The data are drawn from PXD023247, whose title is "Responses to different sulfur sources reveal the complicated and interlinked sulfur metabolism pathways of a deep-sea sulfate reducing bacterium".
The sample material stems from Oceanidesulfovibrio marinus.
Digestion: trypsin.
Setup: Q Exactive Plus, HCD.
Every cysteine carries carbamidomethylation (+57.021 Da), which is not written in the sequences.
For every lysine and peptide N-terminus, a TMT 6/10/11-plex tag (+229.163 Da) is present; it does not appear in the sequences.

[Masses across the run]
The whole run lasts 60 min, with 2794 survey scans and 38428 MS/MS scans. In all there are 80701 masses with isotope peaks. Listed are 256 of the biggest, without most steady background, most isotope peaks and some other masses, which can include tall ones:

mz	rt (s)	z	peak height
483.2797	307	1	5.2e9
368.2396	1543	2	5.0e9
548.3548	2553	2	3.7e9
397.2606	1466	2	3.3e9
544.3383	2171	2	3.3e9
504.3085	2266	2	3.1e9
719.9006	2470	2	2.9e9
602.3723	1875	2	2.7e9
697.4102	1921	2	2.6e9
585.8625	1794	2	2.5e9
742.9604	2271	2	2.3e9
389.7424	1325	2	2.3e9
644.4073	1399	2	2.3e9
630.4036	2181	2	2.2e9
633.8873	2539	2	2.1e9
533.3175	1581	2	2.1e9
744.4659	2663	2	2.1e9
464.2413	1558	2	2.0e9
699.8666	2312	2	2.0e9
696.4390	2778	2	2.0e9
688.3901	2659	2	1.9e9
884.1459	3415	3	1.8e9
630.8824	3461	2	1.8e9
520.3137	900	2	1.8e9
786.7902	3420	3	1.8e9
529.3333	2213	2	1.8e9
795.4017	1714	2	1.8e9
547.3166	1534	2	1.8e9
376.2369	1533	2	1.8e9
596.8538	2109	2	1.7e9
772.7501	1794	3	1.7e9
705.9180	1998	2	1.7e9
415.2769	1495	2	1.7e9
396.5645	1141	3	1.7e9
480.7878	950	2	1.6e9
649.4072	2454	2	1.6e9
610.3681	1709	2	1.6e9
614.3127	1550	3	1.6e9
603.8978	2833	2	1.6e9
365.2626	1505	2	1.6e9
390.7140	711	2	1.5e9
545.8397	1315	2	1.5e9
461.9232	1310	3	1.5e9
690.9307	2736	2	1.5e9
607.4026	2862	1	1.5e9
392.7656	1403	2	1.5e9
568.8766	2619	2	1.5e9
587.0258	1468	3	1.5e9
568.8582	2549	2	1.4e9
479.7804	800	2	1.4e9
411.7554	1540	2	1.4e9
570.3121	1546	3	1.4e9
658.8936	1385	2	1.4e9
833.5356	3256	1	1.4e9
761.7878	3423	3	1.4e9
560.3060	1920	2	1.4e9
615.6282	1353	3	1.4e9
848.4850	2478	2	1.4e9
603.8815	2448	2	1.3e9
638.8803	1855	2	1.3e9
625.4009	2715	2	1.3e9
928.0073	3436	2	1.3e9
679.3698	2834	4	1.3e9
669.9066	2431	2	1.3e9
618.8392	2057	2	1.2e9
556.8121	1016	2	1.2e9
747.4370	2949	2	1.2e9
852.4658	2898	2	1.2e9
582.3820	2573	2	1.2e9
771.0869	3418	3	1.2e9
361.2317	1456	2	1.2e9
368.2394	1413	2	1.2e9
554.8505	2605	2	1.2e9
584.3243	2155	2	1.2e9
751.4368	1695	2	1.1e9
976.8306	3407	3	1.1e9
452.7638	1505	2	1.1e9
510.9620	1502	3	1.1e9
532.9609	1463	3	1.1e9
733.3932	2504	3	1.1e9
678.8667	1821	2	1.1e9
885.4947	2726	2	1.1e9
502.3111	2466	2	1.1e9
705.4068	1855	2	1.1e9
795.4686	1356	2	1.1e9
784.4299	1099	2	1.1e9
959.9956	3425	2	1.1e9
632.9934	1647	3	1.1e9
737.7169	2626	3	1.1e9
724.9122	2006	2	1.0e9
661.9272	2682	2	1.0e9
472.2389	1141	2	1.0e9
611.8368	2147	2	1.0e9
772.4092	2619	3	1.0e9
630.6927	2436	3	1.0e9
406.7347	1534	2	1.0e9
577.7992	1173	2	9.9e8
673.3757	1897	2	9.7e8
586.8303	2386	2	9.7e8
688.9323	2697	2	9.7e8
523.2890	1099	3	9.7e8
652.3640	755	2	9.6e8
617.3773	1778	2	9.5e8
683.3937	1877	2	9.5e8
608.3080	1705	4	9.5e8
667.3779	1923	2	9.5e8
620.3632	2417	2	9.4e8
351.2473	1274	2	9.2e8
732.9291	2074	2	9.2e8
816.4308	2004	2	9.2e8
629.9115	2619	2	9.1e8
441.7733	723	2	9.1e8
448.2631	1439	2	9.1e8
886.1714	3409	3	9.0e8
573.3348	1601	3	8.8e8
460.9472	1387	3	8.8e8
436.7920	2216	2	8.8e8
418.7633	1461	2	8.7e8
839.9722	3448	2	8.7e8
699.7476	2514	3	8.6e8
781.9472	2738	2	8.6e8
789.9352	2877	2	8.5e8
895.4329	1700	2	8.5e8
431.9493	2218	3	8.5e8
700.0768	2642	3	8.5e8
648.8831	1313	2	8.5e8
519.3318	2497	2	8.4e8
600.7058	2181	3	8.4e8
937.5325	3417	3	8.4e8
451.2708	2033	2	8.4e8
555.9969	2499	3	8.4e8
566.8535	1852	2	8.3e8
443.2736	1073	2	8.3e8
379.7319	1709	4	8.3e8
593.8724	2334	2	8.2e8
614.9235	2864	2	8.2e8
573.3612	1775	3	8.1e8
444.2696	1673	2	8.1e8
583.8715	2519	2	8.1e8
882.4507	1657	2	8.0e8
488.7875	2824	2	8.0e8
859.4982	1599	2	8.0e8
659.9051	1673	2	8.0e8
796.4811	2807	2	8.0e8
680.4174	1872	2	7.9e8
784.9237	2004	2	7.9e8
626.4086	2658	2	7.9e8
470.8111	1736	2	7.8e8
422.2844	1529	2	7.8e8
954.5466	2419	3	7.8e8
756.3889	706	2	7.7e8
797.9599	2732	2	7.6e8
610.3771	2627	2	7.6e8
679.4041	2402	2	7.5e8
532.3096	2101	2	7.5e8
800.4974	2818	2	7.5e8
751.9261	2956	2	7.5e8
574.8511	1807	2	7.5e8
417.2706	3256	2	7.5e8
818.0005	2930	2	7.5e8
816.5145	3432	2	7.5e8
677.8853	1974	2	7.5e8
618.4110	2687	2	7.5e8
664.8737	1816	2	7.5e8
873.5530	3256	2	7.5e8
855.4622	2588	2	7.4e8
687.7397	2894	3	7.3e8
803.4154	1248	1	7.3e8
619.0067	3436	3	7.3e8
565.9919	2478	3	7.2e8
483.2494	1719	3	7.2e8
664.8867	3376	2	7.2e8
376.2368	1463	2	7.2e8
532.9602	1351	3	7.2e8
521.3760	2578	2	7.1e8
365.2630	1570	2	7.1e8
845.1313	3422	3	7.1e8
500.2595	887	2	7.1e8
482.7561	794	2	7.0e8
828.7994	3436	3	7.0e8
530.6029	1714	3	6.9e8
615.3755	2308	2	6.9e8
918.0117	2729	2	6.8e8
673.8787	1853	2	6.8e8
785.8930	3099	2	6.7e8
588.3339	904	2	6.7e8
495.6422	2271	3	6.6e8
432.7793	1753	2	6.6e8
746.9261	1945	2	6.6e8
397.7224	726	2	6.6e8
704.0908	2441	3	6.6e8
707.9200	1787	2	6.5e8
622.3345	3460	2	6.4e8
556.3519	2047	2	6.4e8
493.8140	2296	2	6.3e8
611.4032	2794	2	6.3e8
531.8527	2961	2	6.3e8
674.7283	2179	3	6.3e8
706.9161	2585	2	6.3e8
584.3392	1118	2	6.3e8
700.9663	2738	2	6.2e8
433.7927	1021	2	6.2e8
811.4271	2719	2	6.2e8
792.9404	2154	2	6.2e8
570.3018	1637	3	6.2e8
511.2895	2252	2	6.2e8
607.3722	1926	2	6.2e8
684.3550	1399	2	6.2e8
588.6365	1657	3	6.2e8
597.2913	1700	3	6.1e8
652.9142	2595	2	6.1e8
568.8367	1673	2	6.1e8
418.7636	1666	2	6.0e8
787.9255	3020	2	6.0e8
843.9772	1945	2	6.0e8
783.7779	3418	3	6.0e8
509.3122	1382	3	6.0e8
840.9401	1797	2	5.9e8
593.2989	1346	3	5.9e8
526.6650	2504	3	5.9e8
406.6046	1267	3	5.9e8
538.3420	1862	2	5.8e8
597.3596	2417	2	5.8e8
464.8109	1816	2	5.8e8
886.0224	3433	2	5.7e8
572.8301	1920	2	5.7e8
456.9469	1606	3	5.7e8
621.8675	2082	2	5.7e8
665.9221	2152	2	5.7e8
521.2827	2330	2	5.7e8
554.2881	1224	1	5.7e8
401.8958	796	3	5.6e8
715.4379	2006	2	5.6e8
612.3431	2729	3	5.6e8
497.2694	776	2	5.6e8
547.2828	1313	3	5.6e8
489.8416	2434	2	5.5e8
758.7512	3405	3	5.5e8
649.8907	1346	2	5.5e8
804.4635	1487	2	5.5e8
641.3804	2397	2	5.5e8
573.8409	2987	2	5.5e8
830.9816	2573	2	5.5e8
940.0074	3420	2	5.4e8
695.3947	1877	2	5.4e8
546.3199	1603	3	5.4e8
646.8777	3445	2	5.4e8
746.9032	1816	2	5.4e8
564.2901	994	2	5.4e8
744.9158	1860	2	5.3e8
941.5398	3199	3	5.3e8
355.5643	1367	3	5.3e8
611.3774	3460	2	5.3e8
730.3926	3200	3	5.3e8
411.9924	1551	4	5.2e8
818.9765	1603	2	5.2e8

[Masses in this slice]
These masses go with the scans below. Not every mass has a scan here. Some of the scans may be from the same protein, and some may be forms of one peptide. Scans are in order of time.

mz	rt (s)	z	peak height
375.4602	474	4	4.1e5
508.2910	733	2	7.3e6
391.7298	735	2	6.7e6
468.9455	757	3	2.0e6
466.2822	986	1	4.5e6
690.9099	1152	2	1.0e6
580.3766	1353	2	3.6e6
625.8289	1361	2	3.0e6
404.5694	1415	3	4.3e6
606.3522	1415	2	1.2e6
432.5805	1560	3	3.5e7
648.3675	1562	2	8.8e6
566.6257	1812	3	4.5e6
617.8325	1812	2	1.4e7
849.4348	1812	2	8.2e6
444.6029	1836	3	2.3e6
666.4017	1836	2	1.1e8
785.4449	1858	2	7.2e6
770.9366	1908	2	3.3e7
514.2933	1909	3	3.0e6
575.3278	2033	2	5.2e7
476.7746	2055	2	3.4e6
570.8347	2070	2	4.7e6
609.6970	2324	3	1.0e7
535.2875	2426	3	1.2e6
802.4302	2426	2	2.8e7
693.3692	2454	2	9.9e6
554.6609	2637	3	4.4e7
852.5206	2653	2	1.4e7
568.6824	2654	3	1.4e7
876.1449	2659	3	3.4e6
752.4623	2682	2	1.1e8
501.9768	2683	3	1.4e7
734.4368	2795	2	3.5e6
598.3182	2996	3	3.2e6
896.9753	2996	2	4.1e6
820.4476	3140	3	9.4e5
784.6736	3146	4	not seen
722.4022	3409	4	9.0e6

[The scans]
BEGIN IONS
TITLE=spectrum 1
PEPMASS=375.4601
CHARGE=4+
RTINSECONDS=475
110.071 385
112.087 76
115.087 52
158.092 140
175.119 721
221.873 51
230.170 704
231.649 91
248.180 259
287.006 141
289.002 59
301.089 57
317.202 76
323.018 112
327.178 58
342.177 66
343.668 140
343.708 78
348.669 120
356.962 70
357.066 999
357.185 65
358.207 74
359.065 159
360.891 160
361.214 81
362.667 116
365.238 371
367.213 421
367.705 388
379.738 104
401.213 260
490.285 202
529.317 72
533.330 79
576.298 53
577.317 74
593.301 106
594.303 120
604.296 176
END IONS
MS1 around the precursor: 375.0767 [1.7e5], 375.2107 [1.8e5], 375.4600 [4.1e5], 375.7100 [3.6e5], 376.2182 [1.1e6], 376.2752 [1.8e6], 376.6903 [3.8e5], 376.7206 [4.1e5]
Peak assignments: 175.119 is y1; 401.213 is y3; 379.738 is y4^2+; 604.296 is b3; 158.092 is y1-NH3; 362.667 is b4-NH3^2+; 576.298 is a3; 110.071 is immonium H; 112.087 is immonium R-NH3; 230.170 is cleaved tag
Suggested sequence: EMNHKPER
ID confidence: firm, 98%
Protein: Ribonuclease II (DQK91_04835, A0A6P1ZNT8)

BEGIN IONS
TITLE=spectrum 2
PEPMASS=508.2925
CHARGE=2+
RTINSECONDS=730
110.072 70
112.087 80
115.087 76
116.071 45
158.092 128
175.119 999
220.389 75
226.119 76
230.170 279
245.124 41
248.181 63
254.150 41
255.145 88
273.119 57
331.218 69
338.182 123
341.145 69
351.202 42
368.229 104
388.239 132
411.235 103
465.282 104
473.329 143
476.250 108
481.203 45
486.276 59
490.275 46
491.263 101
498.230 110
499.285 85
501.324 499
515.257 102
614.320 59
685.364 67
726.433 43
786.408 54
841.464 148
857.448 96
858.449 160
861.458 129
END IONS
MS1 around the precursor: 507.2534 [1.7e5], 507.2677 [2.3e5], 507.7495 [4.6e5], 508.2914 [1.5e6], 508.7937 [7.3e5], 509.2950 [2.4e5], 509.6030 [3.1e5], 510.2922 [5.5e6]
Peak assignments: 175.119 is y1; 515.257 is y4; 685.364 is y6; 331.218 is b1; 388.239 is b2; 501.324 is b3; 726.433 is b5; 841.464 is b6; 158.092 is y1-NH3; 273.119 is y2-NH3; 498.230 is y4-NH3; 473.329 is a3; 499.285 is prec-H2O^2+; 226.119 is PQ internal; 341.145 is PQD internal; 112.087 is immonium R-NH3; 230.170 is cleaved tag
Suggested sequence: TGIPQDR
ID confidence: fair, 70%
Alternatives: another sequence or form, speculative, 30%
Protein: L-dopachrome isomerase (DQK91_19895, A0A6P1ZAV3), if the peptide is right

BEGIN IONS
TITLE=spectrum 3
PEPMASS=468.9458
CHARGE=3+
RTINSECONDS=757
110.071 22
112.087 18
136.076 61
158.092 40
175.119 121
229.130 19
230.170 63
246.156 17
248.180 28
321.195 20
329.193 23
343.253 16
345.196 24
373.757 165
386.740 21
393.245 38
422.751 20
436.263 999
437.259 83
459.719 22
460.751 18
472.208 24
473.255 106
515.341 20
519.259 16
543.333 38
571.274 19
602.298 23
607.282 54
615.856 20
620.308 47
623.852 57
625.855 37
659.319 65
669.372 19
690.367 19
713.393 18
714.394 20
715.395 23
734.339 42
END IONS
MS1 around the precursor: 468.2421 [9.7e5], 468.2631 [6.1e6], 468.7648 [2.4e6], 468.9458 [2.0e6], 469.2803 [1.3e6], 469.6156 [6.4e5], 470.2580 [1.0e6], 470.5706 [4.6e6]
Peak assignments: 175.119 is y1; 373.757 is y4^2+; 659.319 is b5; 615.856 is b8^2+; 158.092 is y1-NH3; 515.341 is y2-NH3; 422.751 is y5-NH3^2+; 112.087 is immonium R-NH3; 230.170 is cleaved tag
Suggested sequence: EAGGDTLKR
ID confidence: good, 90%
Protein: Heterodisulfide reductase subunit E (DQK91_02320, A0A6P1ZQN0)

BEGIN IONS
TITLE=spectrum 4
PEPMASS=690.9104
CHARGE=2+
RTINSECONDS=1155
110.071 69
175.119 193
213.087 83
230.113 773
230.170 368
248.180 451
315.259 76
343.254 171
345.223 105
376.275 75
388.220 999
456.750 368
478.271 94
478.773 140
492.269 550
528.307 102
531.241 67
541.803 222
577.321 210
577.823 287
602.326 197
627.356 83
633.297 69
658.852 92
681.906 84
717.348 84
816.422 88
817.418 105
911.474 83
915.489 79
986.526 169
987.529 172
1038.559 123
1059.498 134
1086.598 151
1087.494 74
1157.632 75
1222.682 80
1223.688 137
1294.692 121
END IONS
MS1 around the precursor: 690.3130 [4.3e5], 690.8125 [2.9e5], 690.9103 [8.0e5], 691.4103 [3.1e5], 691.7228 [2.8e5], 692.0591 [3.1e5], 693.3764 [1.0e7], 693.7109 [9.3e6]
Peak assignments: 376.275 is y1; 1038.559 is y9; 343.254 is b1; 987.529 is b9-H2O; 315.259 is a1; 681.906 is prec-H2O^2+; 230.170 is cleaved tag
Suggested sequence: ISATGASTSK
ID confidence: tentative, 60%
Alternatives: another sequence or form, tentative, 40%
Protein: Efflux transporter periplasmic adaptor subunit (DQK91_16990, A0A6P1ZD36), if the peptide is right

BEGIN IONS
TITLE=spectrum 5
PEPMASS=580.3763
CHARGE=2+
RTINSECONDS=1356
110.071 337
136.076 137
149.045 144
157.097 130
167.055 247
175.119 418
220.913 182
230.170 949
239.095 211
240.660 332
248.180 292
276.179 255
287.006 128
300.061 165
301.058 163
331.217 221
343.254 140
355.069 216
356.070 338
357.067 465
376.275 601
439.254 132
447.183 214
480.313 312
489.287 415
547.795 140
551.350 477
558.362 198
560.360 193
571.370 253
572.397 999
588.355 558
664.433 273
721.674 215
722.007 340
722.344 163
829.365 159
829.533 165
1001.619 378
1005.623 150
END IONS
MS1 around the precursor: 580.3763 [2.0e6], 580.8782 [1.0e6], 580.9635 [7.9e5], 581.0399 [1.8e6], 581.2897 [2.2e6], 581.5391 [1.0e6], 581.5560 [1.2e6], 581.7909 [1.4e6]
Peak assignments: 376.275 is y1; 572.397 is y3; 829.533 is y6; 331.217 is b1; 489.287 is b3; 588.355 is b4; 560.360 is a4; 571.370 is prec-H2O^2+; 230.170 is cleaved tag
Suggested sequence: TGTVPVK
ID confidence: good, 95%
Protein: Ribonuclease II (DQK91_04835, A0A6P1ZNT8)

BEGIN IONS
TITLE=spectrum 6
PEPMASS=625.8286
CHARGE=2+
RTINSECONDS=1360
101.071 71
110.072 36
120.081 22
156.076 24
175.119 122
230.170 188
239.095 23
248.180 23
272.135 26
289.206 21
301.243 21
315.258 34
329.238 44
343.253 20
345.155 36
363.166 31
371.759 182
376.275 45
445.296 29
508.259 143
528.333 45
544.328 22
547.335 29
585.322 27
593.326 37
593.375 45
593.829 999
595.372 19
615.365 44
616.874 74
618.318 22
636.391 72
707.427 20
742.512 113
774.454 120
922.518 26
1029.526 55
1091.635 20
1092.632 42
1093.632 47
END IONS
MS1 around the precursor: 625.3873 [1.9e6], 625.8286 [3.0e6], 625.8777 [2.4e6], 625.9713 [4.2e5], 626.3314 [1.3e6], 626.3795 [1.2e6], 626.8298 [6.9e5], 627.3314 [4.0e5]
Peak assignments: 175.119 is y1; 272.135 is y2-NH3; 289.206 is a1; 593.829 is prec-CH4SO^2+; 230.170 is cleaved tag
Suggested sequence: SM[Oxidation]VWNVNR
ID confidence: tentative, 60%
Alternatives: another sequence or form, tentative, 40%
Protein: Flagellar hook-associated protein 1 (flgK, A0A6P1ZI35), if the peptide is right

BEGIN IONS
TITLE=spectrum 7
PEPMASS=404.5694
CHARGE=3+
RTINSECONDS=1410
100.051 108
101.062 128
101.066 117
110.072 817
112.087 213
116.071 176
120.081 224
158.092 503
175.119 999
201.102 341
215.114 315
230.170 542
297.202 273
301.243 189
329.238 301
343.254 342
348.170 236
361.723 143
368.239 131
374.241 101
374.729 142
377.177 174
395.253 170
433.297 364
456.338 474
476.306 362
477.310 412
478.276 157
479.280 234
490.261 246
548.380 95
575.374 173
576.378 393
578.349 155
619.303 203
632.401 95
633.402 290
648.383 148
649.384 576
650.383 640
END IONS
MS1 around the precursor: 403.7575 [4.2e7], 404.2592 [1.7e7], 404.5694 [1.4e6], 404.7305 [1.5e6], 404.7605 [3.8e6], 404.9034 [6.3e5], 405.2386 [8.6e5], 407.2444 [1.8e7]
Peak assignments: 175.119 is y1; 377.177 is y3; 490.261 is y4; 619.303 is y5; 343.254 is b1; 456.338 is b2; 297.202 is b3^2+; 361.723 is b4^2+; 158.092 is y1-NH3; 110.072 is immonium H; 112.087 is immonium R-NH3; 230.170 is cleaved tag
Suggested sequence: IIHELSDR
ID confidence: firm, 99%
Protein: GAF domain-containing protein (DQK91_03645, A0A6P1ZNC3)

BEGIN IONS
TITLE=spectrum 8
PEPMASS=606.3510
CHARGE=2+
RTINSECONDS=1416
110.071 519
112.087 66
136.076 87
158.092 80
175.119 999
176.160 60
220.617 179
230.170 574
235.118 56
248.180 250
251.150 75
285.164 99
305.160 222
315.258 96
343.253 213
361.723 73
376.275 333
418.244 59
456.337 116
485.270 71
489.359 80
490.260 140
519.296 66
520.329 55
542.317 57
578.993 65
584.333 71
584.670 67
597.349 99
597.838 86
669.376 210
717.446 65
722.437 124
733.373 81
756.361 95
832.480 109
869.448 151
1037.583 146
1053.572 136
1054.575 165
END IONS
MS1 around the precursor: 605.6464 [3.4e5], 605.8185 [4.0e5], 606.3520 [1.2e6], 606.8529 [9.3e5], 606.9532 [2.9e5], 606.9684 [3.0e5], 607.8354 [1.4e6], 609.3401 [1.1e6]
The same neutral mass as scan 7, at another charge and at about the same time. The peaks in common include that scan's b1, b2, b4^2+, y1 and y4.
Peak assignments: 175.119 is y1; 490.260 is y4; 756.361 is y6; 869.448 is y7; 343.253 is b1; 456.337 is b2; 722.437 is b4; 361.723 is b4^2+; 1037.583 is b7; 519.296 is b7^2+; 158.092 is y1-NH3; 315.258 is a1; 597.349 is prec-H2O^2+; 597.838 is prec-NH3^2+; 251.150 is IH internal; 110.071 is immonium H; 112.087 is immonium R-NH3; 230.170 is cleaved tag
Suggested sequence: IIHELSDR
ID confidence: good, 95%
Protein: GAF domain-containing protein (DQK91_03645, A0A6P1ZNC3)

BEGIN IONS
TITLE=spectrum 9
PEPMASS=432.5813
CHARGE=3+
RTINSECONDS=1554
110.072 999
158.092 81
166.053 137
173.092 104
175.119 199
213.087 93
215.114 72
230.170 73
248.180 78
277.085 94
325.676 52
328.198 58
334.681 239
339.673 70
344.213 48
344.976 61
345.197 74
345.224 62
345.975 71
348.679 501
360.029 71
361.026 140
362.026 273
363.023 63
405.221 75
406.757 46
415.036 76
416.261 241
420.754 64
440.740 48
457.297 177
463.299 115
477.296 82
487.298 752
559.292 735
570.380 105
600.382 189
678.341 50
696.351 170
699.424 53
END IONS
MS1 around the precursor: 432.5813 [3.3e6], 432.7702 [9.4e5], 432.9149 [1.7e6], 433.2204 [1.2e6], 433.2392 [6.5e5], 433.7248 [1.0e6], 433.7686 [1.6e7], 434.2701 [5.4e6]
Peak assignments: 175.119 is y1; 345.224 is y3; 416.261 is y4; 487.298 is y5; 600.382 is y6; 345.197 is b1; 559.292 is b3; 696.351 is b4; 348.679 is b4^2+; 405.221 is b5^2+; 440.740 is b6^2+; 158.092 is y1-NH3; 215.114 is y2-NH3; 328.198 is y3-NH3; 678.341 is b4-H2O; 339.673 is b4-H2O^2+; 110.072 is immonium H; 230.170 is cleaved tag
Suggested sequence: DVDHLAALGR
ID confidence: firm, 99%
Protein: Ribonuclease II (DQK91_04835, A0A6P1ZNT8)

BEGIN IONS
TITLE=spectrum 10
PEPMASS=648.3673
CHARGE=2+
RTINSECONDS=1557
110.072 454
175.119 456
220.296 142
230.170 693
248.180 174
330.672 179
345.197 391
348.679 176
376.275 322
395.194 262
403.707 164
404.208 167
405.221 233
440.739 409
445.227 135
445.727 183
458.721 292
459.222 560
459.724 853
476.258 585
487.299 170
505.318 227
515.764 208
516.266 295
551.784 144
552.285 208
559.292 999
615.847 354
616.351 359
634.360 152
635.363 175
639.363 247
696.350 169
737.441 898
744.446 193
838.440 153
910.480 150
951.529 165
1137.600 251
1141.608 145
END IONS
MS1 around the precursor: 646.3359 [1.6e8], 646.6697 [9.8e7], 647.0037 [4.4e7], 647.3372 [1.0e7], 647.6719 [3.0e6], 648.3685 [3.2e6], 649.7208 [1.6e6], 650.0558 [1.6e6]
The same neutral mass as scan 9, in a different charge state and at about the same time. The peaks in common include that scan's b1, b3, b4, b5^2+, b6^2+, y1 and y5.
Peak assignments: 175.119 is y1; 487.299 is y5; 737.441 is y7; 951.529 is y9; 345.197 is b1; 559.292 is b3; 696.350 is b4; 405.221 is b5^2+; 440.739 is b6^2+; 476.258 is b7^2+; 639.363 is prec-H2O^2+; 110.072 is immonium H; 230.170 is cleaved tag
Suggested sequence: DVDHLAALGR
ID confidence: firm, 99%
Protein: Ribonuclease II (DQK91_04835, A0A6P1ZNT8)

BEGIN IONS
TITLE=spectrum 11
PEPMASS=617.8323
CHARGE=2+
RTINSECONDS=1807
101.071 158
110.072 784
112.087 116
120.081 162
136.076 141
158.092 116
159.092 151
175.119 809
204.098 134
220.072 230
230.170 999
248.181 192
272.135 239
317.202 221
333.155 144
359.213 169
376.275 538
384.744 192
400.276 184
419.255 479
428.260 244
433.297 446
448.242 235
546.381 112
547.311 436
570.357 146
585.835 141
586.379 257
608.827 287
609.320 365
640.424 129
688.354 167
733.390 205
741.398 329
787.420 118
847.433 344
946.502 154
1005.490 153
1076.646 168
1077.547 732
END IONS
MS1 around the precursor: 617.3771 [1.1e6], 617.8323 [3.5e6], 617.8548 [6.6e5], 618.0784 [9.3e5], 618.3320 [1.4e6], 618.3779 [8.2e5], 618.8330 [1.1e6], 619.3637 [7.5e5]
Peak assignments: 175.119 is y1; 688.354 is y5; 787.420 is y6; 317.202 is b1; 448.242 is b2; 547.311 is b3; 733.390 is b4; 847.433 is b5; 946.502 is b6; 158.092 is y1-NH3; 272.135 is y2-NH3; 608.827 is prec-H2O^2+; 609.320 is prec-NH3^2+; 112.087 is immonium R-NH3; 159.092 is immonium W; 230.170 is cleaved tag
Suggested sequence: SMVWNVNR
ID confidence: firm, 99%
Protein: Flagellar hook-associated protein 1 (flgK, A0A6P1ZI35)

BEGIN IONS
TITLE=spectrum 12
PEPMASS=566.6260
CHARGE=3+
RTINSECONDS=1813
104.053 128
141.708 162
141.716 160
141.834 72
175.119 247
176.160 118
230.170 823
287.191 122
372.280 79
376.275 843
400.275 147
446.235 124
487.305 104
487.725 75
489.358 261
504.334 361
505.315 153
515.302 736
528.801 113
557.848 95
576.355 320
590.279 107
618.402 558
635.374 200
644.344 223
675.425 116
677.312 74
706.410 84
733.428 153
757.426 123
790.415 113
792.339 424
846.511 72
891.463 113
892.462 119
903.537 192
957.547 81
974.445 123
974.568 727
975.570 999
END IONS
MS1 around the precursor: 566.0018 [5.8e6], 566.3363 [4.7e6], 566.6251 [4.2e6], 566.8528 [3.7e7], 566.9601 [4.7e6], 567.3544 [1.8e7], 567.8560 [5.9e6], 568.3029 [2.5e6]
Peak assignments: 376.275 is y1; 504.334 is y2; 635.374 is y3; 706.410 is y4; 590.279 is b3; 677.312 is b4; 792.339 is b5; 487.305 is y2-NH3; 974.445 is b7-H2O; 104.053 is immonium M; 230.170 is cleaved tag
Suggested sequence: NMDSDLSAMQK
ID confidence: firm, 99%
Protein: Flagellar hook-associated protein 1 (flgK, A0A6P1ZI35)

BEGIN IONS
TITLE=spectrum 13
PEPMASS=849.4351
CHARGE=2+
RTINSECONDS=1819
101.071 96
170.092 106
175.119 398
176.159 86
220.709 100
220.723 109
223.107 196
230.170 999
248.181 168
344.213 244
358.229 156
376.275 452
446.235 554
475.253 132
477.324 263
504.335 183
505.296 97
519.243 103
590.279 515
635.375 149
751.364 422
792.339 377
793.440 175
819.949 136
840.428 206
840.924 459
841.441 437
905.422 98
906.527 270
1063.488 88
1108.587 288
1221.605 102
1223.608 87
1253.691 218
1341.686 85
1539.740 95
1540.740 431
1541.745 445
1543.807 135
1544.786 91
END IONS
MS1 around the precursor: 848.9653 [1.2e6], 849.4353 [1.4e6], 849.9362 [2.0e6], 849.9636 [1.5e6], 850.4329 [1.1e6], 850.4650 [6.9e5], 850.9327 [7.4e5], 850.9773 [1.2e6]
Same neutral mass as scan 12, at another charge and at about the same time. Shared peaks include that scan's b3, b5, y1, y2 and y3.
Peak assignments: 376.275 is y1; 504.335 is y2; 635.375 is y3; 793.440 is y5; 906.527 is y6; 1108.587 is y8; 1223.608 is y9; 344.213 is b1; 475.253 is b2; 590.279 is b3; 792.339 is b5; 905.422 is b6; 1063.488 is b8; 840.428 is prec-H2O^2+; 840.924 is prec-NH3^2+; 101.071 is immonium Q; 230.170 is cleaved tag
Suggested sequence: NMDSDLSAMQK
ID confidence: firm, 99%
Protein: Flagellar hook-associated protein 1 (flgK, A0A6P1ZI35)

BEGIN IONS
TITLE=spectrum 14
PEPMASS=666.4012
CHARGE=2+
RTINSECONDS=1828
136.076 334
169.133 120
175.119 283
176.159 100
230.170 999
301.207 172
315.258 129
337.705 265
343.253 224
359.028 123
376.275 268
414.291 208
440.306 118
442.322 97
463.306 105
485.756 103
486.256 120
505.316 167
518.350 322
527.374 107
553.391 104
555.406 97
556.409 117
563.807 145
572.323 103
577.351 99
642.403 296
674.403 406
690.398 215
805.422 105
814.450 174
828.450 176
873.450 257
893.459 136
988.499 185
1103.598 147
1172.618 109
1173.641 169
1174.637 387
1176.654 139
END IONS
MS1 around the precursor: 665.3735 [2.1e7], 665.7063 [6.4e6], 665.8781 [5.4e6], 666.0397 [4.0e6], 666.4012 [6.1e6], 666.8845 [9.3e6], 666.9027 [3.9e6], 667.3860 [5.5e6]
Peak assignments: 376.275 is y1; 518.350 is y3; 690.398 is y5; 805.422 is y6; 301.207 is b1; 414.291 is b2; 527.374 is b3; 642.403 is b4; 814.450 is b6; 230.170 is cleaved tag
Suggested sequence: ALLDGDAAK
ID confidence: firm, 99%
Protein: Formate dehydrogenase accessory protein FdhE (fdhE, A0A6P1ZDB5)

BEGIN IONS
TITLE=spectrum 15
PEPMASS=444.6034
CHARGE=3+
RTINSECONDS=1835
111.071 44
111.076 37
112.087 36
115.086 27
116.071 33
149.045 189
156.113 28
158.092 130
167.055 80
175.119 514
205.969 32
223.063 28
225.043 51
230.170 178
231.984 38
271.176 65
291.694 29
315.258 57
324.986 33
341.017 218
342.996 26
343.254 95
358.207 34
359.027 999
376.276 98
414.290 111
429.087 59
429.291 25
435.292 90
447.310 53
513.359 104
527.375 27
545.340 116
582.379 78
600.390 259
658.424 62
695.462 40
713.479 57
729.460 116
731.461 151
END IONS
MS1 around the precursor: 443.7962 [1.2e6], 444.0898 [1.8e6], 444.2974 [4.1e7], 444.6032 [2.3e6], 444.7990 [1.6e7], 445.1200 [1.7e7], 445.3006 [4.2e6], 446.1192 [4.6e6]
The same neutral mass as scan 14, at another charge and at about the same time. The peaks in common include scan 14's b2, b3 and y1.
Peak assignments: 376.276 is y1; 447.310 is y2; 414.290 is b2; 527.375 is b3; 230.170 is cleaved tag
Suggested sequence: ALLDGDAAK
ID confidence: good, 90%
Protein: Formate dehydrogenase accessory protein FdhE (fdhE, A0A6P1ZDB5)

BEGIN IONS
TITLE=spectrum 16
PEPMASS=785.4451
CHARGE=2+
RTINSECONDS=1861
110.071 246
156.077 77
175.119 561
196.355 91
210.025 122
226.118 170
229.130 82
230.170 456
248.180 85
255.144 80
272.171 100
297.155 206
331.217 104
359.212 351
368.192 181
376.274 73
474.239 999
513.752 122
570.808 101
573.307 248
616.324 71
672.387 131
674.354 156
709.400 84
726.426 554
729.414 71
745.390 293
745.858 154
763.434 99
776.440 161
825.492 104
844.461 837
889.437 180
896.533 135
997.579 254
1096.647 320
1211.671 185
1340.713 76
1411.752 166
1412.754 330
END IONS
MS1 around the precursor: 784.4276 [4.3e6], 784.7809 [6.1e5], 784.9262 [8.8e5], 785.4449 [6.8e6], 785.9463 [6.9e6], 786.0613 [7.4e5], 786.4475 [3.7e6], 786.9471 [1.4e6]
Peak assignments: 175.119 is y1; 726.426 is y7; 825.492 is y8; 896.533 is y9; 997.579 is y10; 1096.647 is y11; 359.212 is b1; 474.239 is b2; 573.307 is b3; 674.354 is b4; 745.390 is b5; 844.461 is b6; 229.130 is y2-NH3; 709.400 is y7-NH3; 331.217 is a1; 776.440 is prec-H2O^2+; 226.118 is PQ internal; 297.155 is PQA internal; 368.192 is PQAA internal; 230.170 is cleaved tag
Suggested sequence: EDVTAVPQAALAR
ID confidence: firm, 99%
Protein: Efflux transporter periplasmic adaptor subunit (DQK91_16990, A0A6P1ZD36)

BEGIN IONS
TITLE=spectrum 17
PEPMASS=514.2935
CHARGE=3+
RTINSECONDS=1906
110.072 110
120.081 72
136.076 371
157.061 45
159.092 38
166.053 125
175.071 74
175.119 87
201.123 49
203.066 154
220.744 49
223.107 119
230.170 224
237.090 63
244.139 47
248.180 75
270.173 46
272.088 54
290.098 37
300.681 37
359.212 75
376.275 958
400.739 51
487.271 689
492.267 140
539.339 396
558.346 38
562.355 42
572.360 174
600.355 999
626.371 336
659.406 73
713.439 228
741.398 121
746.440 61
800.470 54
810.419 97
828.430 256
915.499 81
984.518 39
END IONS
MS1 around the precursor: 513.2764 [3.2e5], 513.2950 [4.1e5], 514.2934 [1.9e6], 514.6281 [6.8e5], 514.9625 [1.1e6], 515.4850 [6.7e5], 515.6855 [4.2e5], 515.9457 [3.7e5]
Peak assignments: 376.275 is y1; 539.339 is y2; 270.173 is y2^2+; 626.371 is y3; 741.398 is y4; 828.430 is y5; 359.212 is b1; 487.271 is b2; 600.355 is b3; 713.439 is b4; 800.470 is b5; 915.499 is b6; 810.419 is y5-H2O; 984.518 is b7-H2O; 572.360 is a3; 175.071 is SD-CO internal; 201.123 is LS internal; 203.066 is SD internal; 272.088 is SDS-H2O internal; 290.098 is SDS internal; 136.076 is immonium Y; 230.170 is cleaved tag
Suggested sequence: EQLLSDSYK
ID confidence: firm, 99%
Protein: Flagellar hook-associated protein 1 (flgK, A0A6P1ZI35)

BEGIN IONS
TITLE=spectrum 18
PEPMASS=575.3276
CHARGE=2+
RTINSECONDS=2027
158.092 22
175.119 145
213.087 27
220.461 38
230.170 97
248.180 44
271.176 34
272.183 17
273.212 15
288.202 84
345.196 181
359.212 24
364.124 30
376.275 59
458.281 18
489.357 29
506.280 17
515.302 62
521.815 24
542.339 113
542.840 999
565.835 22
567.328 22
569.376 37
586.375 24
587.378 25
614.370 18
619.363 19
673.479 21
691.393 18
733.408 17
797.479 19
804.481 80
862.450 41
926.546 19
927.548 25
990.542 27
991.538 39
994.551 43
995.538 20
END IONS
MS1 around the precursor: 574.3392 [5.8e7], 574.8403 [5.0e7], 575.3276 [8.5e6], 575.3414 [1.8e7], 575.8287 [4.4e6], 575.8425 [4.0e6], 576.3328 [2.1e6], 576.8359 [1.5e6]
Peak assignments: 175.119 is y1; 288.202 is y2; 359.212 is b1; 506.280 is b2; 619.363 is b3; 733.408 is b4; 862.450 is b5; 158.092 is y1-NH3; 271.176 is y2-NH3; 230.170 is cleaved tag
Suggested sequence: EFINELR
ID confidence: firm, 99%
Protein: Heterodisulfide reductase subunit E (DQK91_02320, A0A6P1ZQN0)

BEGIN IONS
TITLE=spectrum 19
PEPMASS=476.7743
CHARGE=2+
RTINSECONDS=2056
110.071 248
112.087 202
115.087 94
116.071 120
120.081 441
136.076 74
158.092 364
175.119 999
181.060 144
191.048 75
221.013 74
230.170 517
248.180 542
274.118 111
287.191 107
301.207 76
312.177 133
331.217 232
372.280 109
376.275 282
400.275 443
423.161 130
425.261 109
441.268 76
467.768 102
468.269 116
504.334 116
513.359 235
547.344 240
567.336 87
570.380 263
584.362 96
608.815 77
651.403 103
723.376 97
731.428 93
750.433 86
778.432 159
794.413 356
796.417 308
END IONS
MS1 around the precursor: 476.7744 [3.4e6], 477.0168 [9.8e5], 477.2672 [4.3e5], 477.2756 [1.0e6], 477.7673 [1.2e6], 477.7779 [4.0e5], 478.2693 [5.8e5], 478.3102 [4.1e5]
Peak assignments: none made
Suggested sequence: no reliable match

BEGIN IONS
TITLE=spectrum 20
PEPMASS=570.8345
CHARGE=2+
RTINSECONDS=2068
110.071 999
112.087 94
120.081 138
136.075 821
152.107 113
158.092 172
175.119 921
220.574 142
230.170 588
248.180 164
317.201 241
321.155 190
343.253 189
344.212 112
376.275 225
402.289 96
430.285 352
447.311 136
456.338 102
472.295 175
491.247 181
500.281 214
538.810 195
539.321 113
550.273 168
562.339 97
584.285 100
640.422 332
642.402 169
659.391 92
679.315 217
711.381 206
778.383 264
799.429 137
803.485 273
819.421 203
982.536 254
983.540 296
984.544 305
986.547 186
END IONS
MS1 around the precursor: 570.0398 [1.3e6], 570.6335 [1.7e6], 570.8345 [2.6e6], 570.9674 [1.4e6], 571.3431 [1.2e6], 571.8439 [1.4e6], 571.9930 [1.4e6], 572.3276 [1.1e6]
Peak assignments: 175.119 is y1; 711.381 is y5; 317.201 is b1; 430.285 is b2; 640.422 is b4; 803.485 is b5; 158.092 is y1-NH3; 321.155 is y2-NH3; 402.289 is a2; 112.087 is immonium R-NH3; 136.075 is immonium Y; 230.170 is cleaved tag
Suggested sequence: SIPLYYR
ID confidence: firm, 98%
Protein: Ribonuclease II (DQK91_04835, A0A6P1ZNT8)
Further peaks fit a co-eluting peptide: NM[Oxidation]LTGGIVENNFR, 3+, precursor 570.63. Ions: 491.247 is b2; 550.273 is y4; 679.315 is y5; 778.383 is y6; 819.421 is b6

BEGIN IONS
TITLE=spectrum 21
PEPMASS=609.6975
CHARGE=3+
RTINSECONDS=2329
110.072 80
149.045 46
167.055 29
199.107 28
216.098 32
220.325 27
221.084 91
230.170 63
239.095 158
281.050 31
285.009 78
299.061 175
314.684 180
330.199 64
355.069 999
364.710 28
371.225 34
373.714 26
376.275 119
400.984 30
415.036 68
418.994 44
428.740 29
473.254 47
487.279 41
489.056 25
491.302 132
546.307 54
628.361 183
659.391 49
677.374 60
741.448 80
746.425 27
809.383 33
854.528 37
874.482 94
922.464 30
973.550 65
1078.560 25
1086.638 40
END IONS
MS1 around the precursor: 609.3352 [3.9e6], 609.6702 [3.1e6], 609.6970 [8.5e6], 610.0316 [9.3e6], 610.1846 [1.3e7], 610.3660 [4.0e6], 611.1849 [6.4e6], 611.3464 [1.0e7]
Peak assignments: 376.275 is y1; 491.302 is y2; 628.361 is y3; 314.684 is y3^2+; 741.448 is y4; 371.225 is y4^2+; 854.528 is y5; 546.307 is b3; 659.391 is b4; 746.425 is b5; 874.482 is b6; 973.550 is b7; 1086.638 is b8; 110.072 is immonium H; 230.170 is cleaved tag
Suggested sequence: TNTLSQVLLHDK
ID confidence: firm, 99%
Protein: NAD-dependent epimerase/dehydratase family protein (E8L03_01280, A0ABX6NAM5)

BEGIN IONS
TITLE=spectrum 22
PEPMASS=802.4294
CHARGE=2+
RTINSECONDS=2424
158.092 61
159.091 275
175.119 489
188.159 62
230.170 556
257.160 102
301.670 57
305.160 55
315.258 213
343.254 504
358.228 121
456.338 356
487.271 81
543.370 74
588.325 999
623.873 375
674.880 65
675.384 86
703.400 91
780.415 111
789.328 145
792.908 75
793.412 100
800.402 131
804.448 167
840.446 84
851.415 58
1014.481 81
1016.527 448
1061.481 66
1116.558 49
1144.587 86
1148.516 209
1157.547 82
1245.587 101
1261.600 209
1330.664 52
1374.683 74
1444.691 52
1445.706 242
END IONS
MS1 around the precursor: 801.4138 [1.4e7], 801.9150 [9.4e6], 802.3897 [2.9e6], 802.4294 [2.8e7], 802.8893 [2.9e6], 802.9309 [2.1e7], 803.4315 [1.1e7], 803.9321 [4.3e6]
Peak assignments: 175.119 is y1; 588.325 is y5; 800.402 is y7; 1061.481 is y9; 1148.516 is y10; 1261.600 is y11; 343.254 is b1; 456.338 is b2; 543.370 is b3; 703.400 is b4; 804.448 is b5; 1016.527 is b7; 1144.587 is b9; 1330.664 is b10; 158.092 is y1-NH3; 257.160 is y2-NH3; 315.258 is a1; 159.091 is immonium W; 230.170 is cleaved tag
Suggested sequence: LISCTPDAGWVR
ID confidence: firm, 99%
Protein: Ribonuclease II (DQK91_04835, A0A6P1ZNT8)

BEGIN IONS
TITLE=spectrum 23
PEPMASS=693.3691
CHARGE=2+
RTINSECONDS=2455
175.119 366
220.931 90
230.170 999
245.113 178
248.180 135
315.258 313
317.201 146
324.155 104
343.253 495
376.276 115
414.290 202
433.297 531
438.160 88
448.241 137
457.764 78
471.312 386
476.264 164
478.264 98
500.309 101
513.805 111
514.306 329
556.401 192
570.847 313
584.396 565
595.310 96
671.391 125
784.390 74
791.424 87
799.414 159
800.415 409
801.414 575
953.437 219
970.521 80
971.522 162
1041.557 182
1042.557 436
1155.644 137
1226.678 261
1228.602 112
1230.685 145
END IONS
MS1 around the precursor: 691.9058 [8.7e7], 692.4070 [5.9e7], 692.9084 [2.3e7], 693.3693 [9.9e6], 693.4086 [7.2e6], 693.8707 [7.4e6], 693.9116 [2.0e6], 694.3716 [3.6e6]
Peak assignments: 376.276 is y1; 433.297 is y2; 791.424 is y5; 317.201 is b1; 448.241 is b2; 595.310 is b3; 953.437 is b6; 230.170 is cleaved tag
Suggested sequence: SMFGWN[Deamidated]GK
ID confidence: fair, 70%
Alternatives: another sequence or form, speculative, 30%
Protein: L-dopachrome isomerase (DQK91_19895, A0A6P1ZAV3), if the peptide is right

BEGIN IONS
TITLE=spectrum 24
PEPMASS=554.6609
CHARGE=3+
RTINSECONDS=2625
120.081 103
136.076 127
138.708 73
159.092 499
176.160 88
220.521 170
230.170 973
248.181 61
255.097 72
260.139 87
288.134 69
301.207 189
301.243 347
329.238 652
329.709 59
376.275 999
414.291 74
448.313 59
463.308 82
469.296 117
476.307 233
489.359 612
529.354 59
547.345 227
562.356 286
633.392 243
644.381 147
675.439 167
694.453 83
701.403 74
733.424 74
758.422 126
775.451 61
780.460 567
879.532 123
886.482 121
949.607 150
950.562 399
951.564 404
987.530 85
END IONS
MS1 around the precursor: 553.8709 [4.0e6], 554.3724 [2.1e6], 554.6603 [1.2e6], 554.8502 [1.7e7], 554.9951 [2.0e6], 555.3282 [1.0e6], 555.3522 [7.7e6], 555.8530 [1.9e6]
Peak assignments: 376.275 is y1; 489.359 is y2; 675.439 is y3; 329.238 is b1; 529.354 is b3; 644.381 is b4; 701.403 is b5; 758.422 is b6; 886.482 is b7; 987.530 is b8; 329.709 is y3-NH3^2+; 301.243 is a1; 260.139 is TW-CO internal; 288.134 is TW internal; 159.092 is immonium W; 230.170 is cleaved tag
Suggested sequence: VSLDGGQTWLK
ID confidence: firm, 99%
Protein: Flagellar hook-associated protein 1 (flgK, A0A6P1ZI35)

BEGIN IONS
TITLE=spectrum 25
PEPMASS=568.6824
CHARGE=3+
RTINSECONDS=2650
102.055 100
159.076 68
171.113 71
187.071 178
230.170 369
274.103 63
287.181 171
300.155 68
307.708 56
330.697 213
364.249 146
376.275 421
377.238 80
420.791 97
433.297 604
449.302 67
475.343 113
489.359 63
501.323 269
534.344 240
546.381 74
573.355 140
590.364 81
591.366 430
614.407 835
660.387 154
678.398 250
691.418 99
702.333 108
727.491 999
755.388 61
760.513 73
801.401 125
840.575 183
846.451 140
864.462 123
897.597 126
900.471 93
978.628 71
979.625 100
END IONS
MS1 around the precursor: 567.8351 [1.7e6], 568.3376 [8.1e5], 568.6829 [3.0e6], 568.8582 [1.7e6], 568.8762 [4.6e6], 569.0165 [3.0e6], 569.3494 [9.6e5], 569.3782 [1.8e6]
Peak assignments: 376.275 is y1; 433.297 is y2; 534.344 is y3; 591.366 is y4; 678.398 is y5; 864.462 is y7; 501.323 is b3; 614.407 is b4; 727.491 is b5; 840.575 is b6; 897.597 is b7; 573.355 is y4-H2O; 287.181 is y4-H2O^2+; 660.387 is y5-H2O; 330.697 is y5-H2O^2+; 846.451 is y7-H2O; 159.076 is GT internal; 171.113 is LG internal; 187.071 is GE internal; 274.103 is GES internal; 300.155 is LGE internal; 102.055 is immonium E; 230.170 is cleaved tag
Suggested sequence: ATVLLLGESGTGK
ID confidence: firm, 99%
Protein: GAF domain-containing protein (DQK91_03645, A0A6P1ZNC3)

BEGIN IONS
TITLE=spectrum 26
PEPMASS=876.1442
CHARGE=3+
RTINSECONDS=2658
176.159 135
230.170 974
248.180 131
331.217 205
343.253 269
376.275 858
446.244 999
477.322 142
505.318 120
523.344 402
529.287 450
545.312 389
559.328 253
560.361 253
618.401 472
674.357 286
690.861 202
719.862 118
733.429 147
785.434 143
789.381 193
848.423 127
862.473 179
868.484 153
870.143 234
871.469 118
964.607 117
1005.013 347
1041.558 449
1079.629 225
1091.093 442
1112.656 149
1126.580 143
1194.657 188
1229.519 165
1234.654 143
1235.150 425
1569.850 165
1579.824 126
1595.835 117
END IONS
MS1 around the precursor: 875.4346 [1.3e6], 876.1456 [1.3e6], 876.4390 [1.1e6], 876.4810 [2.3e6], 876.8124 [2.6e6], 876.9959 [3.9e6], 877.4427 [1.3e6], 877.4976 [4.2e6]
Peak assignments: 376.275 is y1; 505.318 is y2; 618.401 is y3; 733.429 is y4; 862.473 is y5; 1569.850 is y12; 785.434 is y12^2+; 1041.558 is y16^2+; 1091.093 is y17^2+; 331.217 is b1; 446.244 is b2; 545.312 is b3; 529.287 is b7^2+; 690.861 is b10^2+; 1005.013 is b16^2+; 1234.654 is b9-NH3; 870.143 is prec-H2O^3+; 230.170 is cleaved tag
Suggested sequence: TDVPMQRPPELASLEDIEK
ID confidence: firm, 99%
Protein: GAF domain-containing protein (DQK91_03645, A0A6P1ZNC3)

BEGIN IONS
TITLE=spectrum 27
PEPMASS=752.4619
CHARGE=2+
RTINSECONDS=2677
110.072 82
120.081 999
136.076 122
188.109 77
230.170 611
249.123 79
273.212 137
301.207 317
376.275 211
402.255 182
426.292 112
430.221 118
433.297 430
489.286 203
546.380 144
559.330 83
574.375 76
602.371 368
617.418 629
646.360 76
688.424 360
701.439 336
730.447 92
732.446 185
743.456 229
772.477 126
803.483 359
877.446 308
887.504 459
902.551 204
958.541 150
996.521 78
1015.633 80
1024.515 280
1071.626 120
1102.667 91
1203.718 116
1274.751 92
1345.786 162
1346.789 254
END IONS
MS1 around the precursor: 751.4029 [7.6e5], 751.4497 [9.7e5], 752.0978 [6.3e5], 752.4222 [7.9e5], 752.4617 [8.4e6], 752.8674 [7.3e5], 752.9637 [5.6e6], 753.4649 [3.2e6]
Peak assignments: 376.275 is y1; 433.297 is y2; 546.380 is y3; 617.418 is y4; 732.446 is y5; 803.483 is y6; 902.551 is y7; 1015.633 is y8; 1102.667 is y9; 1203.718 is y10; 301.207 is b1; 402.255 is b2; 489.286 is b3; 602.371 is b4; 701.439 is b5; 772.477 is b6; 887.504 is b7; 958.541 is b8; 1071.626 is b9; 273.212 is a1; 574.375 is a4; 743.456 is prec-H2O^2+; 230.170 is cleaved tag
Suggested sequence: ATSLVADALGK
ID confidence: firm, 99%
Protein: L-dopachrome isomerase (DQK91_19895, A0A6P1ZAV3)

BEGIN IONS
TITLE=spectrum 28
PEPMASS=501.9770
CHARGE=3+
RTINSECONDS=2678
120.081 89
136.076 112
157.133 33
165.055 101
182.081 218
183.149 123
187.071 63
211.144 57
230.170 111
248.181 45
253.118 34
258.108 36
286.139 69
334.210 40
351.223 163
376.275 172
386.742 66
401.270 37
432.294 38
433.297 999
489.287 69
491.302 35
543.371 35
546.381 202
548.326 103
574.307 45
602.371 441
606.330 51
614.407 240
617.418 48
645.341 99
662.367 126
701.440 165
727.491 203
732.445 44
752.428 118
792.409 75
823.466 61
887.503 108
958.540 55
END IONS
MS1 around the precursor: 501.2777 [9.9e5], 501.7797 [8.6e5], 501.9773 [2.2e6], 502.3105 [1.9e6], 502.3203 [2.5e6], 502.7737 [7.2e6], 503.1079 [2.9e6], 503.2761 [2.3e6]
The same neutral mass as scan 27, at another charge and at about the same time. Recurring here: scan 27's b5, b7, b8, y1, y2, y3, y4 and y5.
Peak assignments: 376.275 is y1; 433.297 is y2; 546.381 is y3; 617.418 is y4; 732.445 is y5; 489.287 is b3; 602.371 is b4; 701.440 is b5; 887.503 is b7; 958.540 is b8; 187.071 is AD internal; 258.108 is ADA internal; 286.139 is VAD internal; 230.170 is cleaved tag
Suggested sequence: ATSLVADALGK
ID confidence: firm, 99%
Protein: L-dopachrome isomerase (DQK91_19895, A0A6P1ZAV3)

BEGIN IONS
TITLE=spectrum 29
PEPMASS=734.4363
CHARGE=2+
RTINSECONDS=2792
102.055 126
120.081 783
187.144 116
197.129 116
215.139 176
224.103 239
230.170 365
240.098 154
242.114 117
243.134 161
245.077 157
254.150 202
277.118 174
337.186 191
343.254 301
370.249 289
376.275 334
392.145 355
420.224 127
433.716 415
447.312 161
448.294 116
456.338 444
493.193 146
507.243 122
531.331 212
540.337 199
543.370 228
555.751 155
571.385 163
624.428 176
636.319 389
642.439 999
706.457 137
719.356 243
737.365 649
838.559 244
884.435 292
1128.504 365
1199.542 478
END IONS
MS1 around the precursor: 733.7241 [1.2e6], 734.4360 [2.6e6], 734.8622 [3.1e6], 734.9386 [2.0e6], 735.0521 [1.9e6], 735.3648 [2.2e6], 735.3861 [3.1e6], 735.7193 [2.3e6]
Peak assignments: none made
Suggested sequence: not identified

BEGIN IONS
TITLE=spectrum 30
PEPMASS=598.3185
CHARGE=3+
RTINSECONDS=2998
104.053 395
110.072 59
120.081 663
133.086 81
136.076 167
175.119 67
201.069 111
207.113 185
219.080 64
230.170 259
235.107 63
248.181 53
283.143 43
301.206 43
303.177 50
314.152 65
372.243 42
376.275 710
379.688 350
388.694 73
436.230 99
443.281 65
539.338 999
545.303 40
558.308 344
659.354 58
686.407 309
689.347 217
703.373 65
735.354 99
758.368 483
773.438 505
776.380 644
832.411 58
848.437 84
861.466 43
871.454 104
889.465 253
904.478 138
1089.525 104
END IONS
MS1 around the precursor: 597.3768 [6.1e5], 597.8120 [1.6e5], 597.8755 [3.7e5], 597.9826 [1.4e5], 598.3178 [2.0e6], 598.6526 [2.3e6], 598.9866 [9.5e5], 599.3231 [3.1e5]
Peak assignments: 376.275 is y1; 539.338 is y2; 686.407 is y3; 773.438 is y4; 904.478 is y5; 301.206 is b1; 372.243 is b2; 443.281 is b3; 558.308 is b4; 689.347 is b5; 776.380 is b6; 889.465 is b7; 758.368 is b6-H2O; 871.454 is b7-H2O; 1089.525 is b9-H2O; 861.466 is a7; 201.069 is MS-H2O internal; 207.113 is SF-CO internal; 219.080 is MS internal; 235.107 is SF internal; 104.053 is immonium M; 120.081 is immonium F; 136.076 is immonium Y; 230.170 is cleaved tag
Suggested sequence: AAADMSLMSFYK
ID confidence: firm, 99%
Protein: NAD-dependent epimerase/dehydratase family protein (E8L03_01280, A0ABX6NAM5)

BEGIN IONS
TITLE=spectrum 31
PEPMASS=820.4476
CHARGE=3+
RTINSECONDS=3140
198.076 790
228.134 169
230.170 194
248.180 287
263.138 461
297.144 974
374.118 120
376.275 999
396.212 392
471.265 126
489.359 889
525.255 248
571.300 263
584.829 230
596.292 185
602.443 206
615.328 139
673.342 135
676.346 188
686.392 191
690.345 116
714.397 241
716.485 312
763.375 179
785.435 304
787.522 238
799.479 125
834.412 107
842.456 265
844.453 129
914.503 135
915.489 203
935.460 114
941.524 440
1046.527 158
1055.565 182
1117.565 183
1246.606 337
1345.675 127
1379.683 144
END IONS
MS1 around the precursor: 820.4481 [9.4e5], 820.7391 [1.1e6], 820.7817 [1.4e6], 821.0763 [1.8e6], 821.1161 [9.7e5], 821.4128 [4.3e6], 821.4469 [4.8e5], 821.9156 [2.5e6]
Peak assignments: 376.275 is y1; 489.359 is y2; 602.443 is y3; 716.485 is y4; 787.522 is y5; 615.328 is b3; 714.397 is b4; 785.435 is b5; 842.456 is b6; 941.524 is b7; 1055.565 is b8; 228.134 is VAG internal; 374.118 is DEE internal; 230.170 is cleaved tag
Suggested sequence: QEQVAGVNLDEEMANLIK
ID confidence: firm, 99%
Protein: Flagellar hook-associated protein 1 (flgK, A0A6P1ZI35)

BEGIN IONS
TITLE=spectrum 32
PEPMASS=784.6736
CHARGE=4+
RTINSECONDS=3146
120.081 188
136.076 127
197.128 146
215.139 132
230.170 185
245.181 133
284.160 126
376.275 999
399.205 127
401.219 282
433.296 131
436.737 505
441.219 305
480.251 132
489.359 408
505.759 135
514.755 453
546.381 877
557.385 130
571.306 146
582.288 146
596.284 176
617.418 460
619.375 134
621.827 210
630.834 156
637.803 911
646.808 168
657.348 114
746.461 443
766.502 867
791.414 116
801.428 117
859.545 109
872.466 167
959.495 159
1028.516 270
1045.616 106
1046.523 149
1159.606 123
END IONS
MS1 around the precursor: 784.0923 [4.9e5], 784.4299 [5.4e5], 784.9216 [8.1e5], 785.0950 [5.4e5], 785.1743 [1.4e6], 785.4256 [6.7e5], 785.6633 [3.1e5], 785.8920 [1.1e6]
Peak assignments: none made
Suggested sequence: none found

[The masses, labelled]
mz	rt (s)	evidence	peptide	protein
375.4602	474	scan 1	EMNHKPER	Ribonuclease II (A0A6P1ZNT8)
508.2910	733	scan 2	TGIPQDR (uncertain)	L-dopachrome isomerase (A0A6P1ZAV3), if the peptide is right
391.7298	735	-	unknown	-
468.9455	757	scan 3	EAGGDTLKR	Heterodisulfide reductase subunit E (A0A6P1ZQN0)
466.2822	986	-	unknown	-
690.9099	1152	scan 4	ISATGASTSK (uncertain)	Efflux transporter periplasmic adaptor subunit (A0A6P1ZD36), if the peptide is right
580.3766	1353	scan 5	TGTVPVK	Ribonuclease II (A0A6P1ZNT8)
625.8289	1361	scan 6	SM[Oxidation]VWNVNR (uncertain)	flgK, if the peptide is right
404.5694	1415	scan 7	IIHELSDR	GAF domain-containing protein (A0A6P1ZNC3)
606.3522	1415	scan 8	IIHELSDR	GAF domain-containing protein (A0A6P1ZNC3)
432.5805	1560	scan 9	DVDHLAALGR	Ribonuclease II (A0A6P1ZNT8)
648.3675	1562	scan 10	DVDHLAALGR	Ribonuclease II (A0A6P1ZNT8)
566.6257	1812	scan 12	NMDSDLSAMQK	flgK
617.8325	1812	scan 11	SMVWNVNR	flgK
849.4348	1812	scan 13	NMDSDLSAMQK	flgK
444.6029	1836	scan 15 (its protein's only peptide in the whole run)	ALLDGDAAK	fdhE (rests on one peptide)
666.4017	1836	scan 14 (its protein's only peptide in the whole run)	ALLDGDAAK	fdhE (rests on one peptide)
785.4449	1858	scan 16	EDVTAVPQAALAR	Efflux transporter periplasmic adaptor subunit (A0A6P1ZD36)
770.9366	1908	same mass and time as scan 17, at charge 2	EQLLSDSYK	flgK
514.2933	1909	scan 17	EQLLSDSYK	flgK
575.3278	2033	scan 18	EFINELR	Heterodisulfide reductase subunit E (A0A6P1ZQN0)
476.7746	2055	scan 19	unknown	-
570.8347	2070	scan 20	SIPLYYR	Ribonuclease II (A0A6P1ZNT8)
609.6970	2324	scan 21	TNTLSQVLLHDK	NAD-dependent epimerase/dehydratase family protein (A0ABX6NAM5)
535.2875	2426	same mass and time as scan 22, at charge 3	LISCTPDAGWVR	Ribonuclease II (A0A6P1ZNT8)
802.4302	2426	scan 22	LISCTPDAGWVR	Ribonuclease II (A0A6P1ZNT8)
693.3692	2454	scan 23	SMFGWN[Deamidated]GK (uncertain)	L-dopachrome isomerase (A0A6P1ZAV3), if the peptide is right
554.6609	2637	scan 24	VSLDGGQTWLK	flgK
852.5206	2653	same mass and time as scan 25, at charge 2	ATVLLLGESGTGK	GAF domain-containing protein (A0A6P1ZNC3)
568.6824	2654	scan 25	ATVLLLGESGTGK	GAF domain-containing protein (A0A6P1ZNC3)
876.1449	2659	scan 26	TDVPMQRPPELASLEDIEK	GAF domain-containing protein (A0A6P1ZNC3)
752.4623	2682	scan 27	ATSLVADALGK	L-dopachrome isomerase (A0A6P1ZAV3)
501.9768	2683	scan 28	ATSLVADALGK	L-dopachrome isomerase (A0A6P1ZAV3)
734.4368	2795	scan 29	unknown	-
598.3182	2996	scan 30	AAADMSLMSFYK	NAD-dependent epimerase/dehydratase family protein (A0ABX6NAM5)
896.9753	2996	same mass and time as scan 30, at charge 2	AAADMSLMSFYK	NAD-dependent epimerase/dehydratase family protein (A0ABX6NAM5)
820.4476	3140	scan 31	QEQVAGVNLDEEMANLIK	flgK
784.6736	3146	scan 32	unknown	-
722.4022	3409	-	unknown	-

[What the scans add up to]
- Scans 1, 5, 9, 10, 20 and 22: 5 peptides of Ribonuclease II (DQK91_04835, A0A6P1ZNT8). These scans cover residues 45-52, 121-130, 188-194, 405-416 and 515-521 of its 713 residues.
- Scans 3 and 18: 2 peptides of Heterodisulfide reductase subunit E (DQK91_02320, A0A6P1ZQN0). These scans cover residues 12-27 of its 401 residues.
- Scans 7, 8, 25 and 26: 3 peptides of GAF domain-containing protein (DQK91_03645, A0A6P1ZNC3). These scans cover residues 220-232, 238-245 and 446-464 of its 511 residues.
- Scans 11, 12, 13, 17, 24 and 31: 5 peptides of Flagellar hook-associated protein 1 (flgK, A0A6P1ZI35). These scans cover residues 136-144, 151-161, 316-326, 429-436 and 681-698 of its 725 residues. Scan 6 may belong here too.
- Scans 21 and 30: 2 peptides of NAD-dependent epimerase/dehydratase family protein (E8L03_01280, A0ABX6NAM5). These scans cover residues 104-115 and 158-169 of its 332 residues.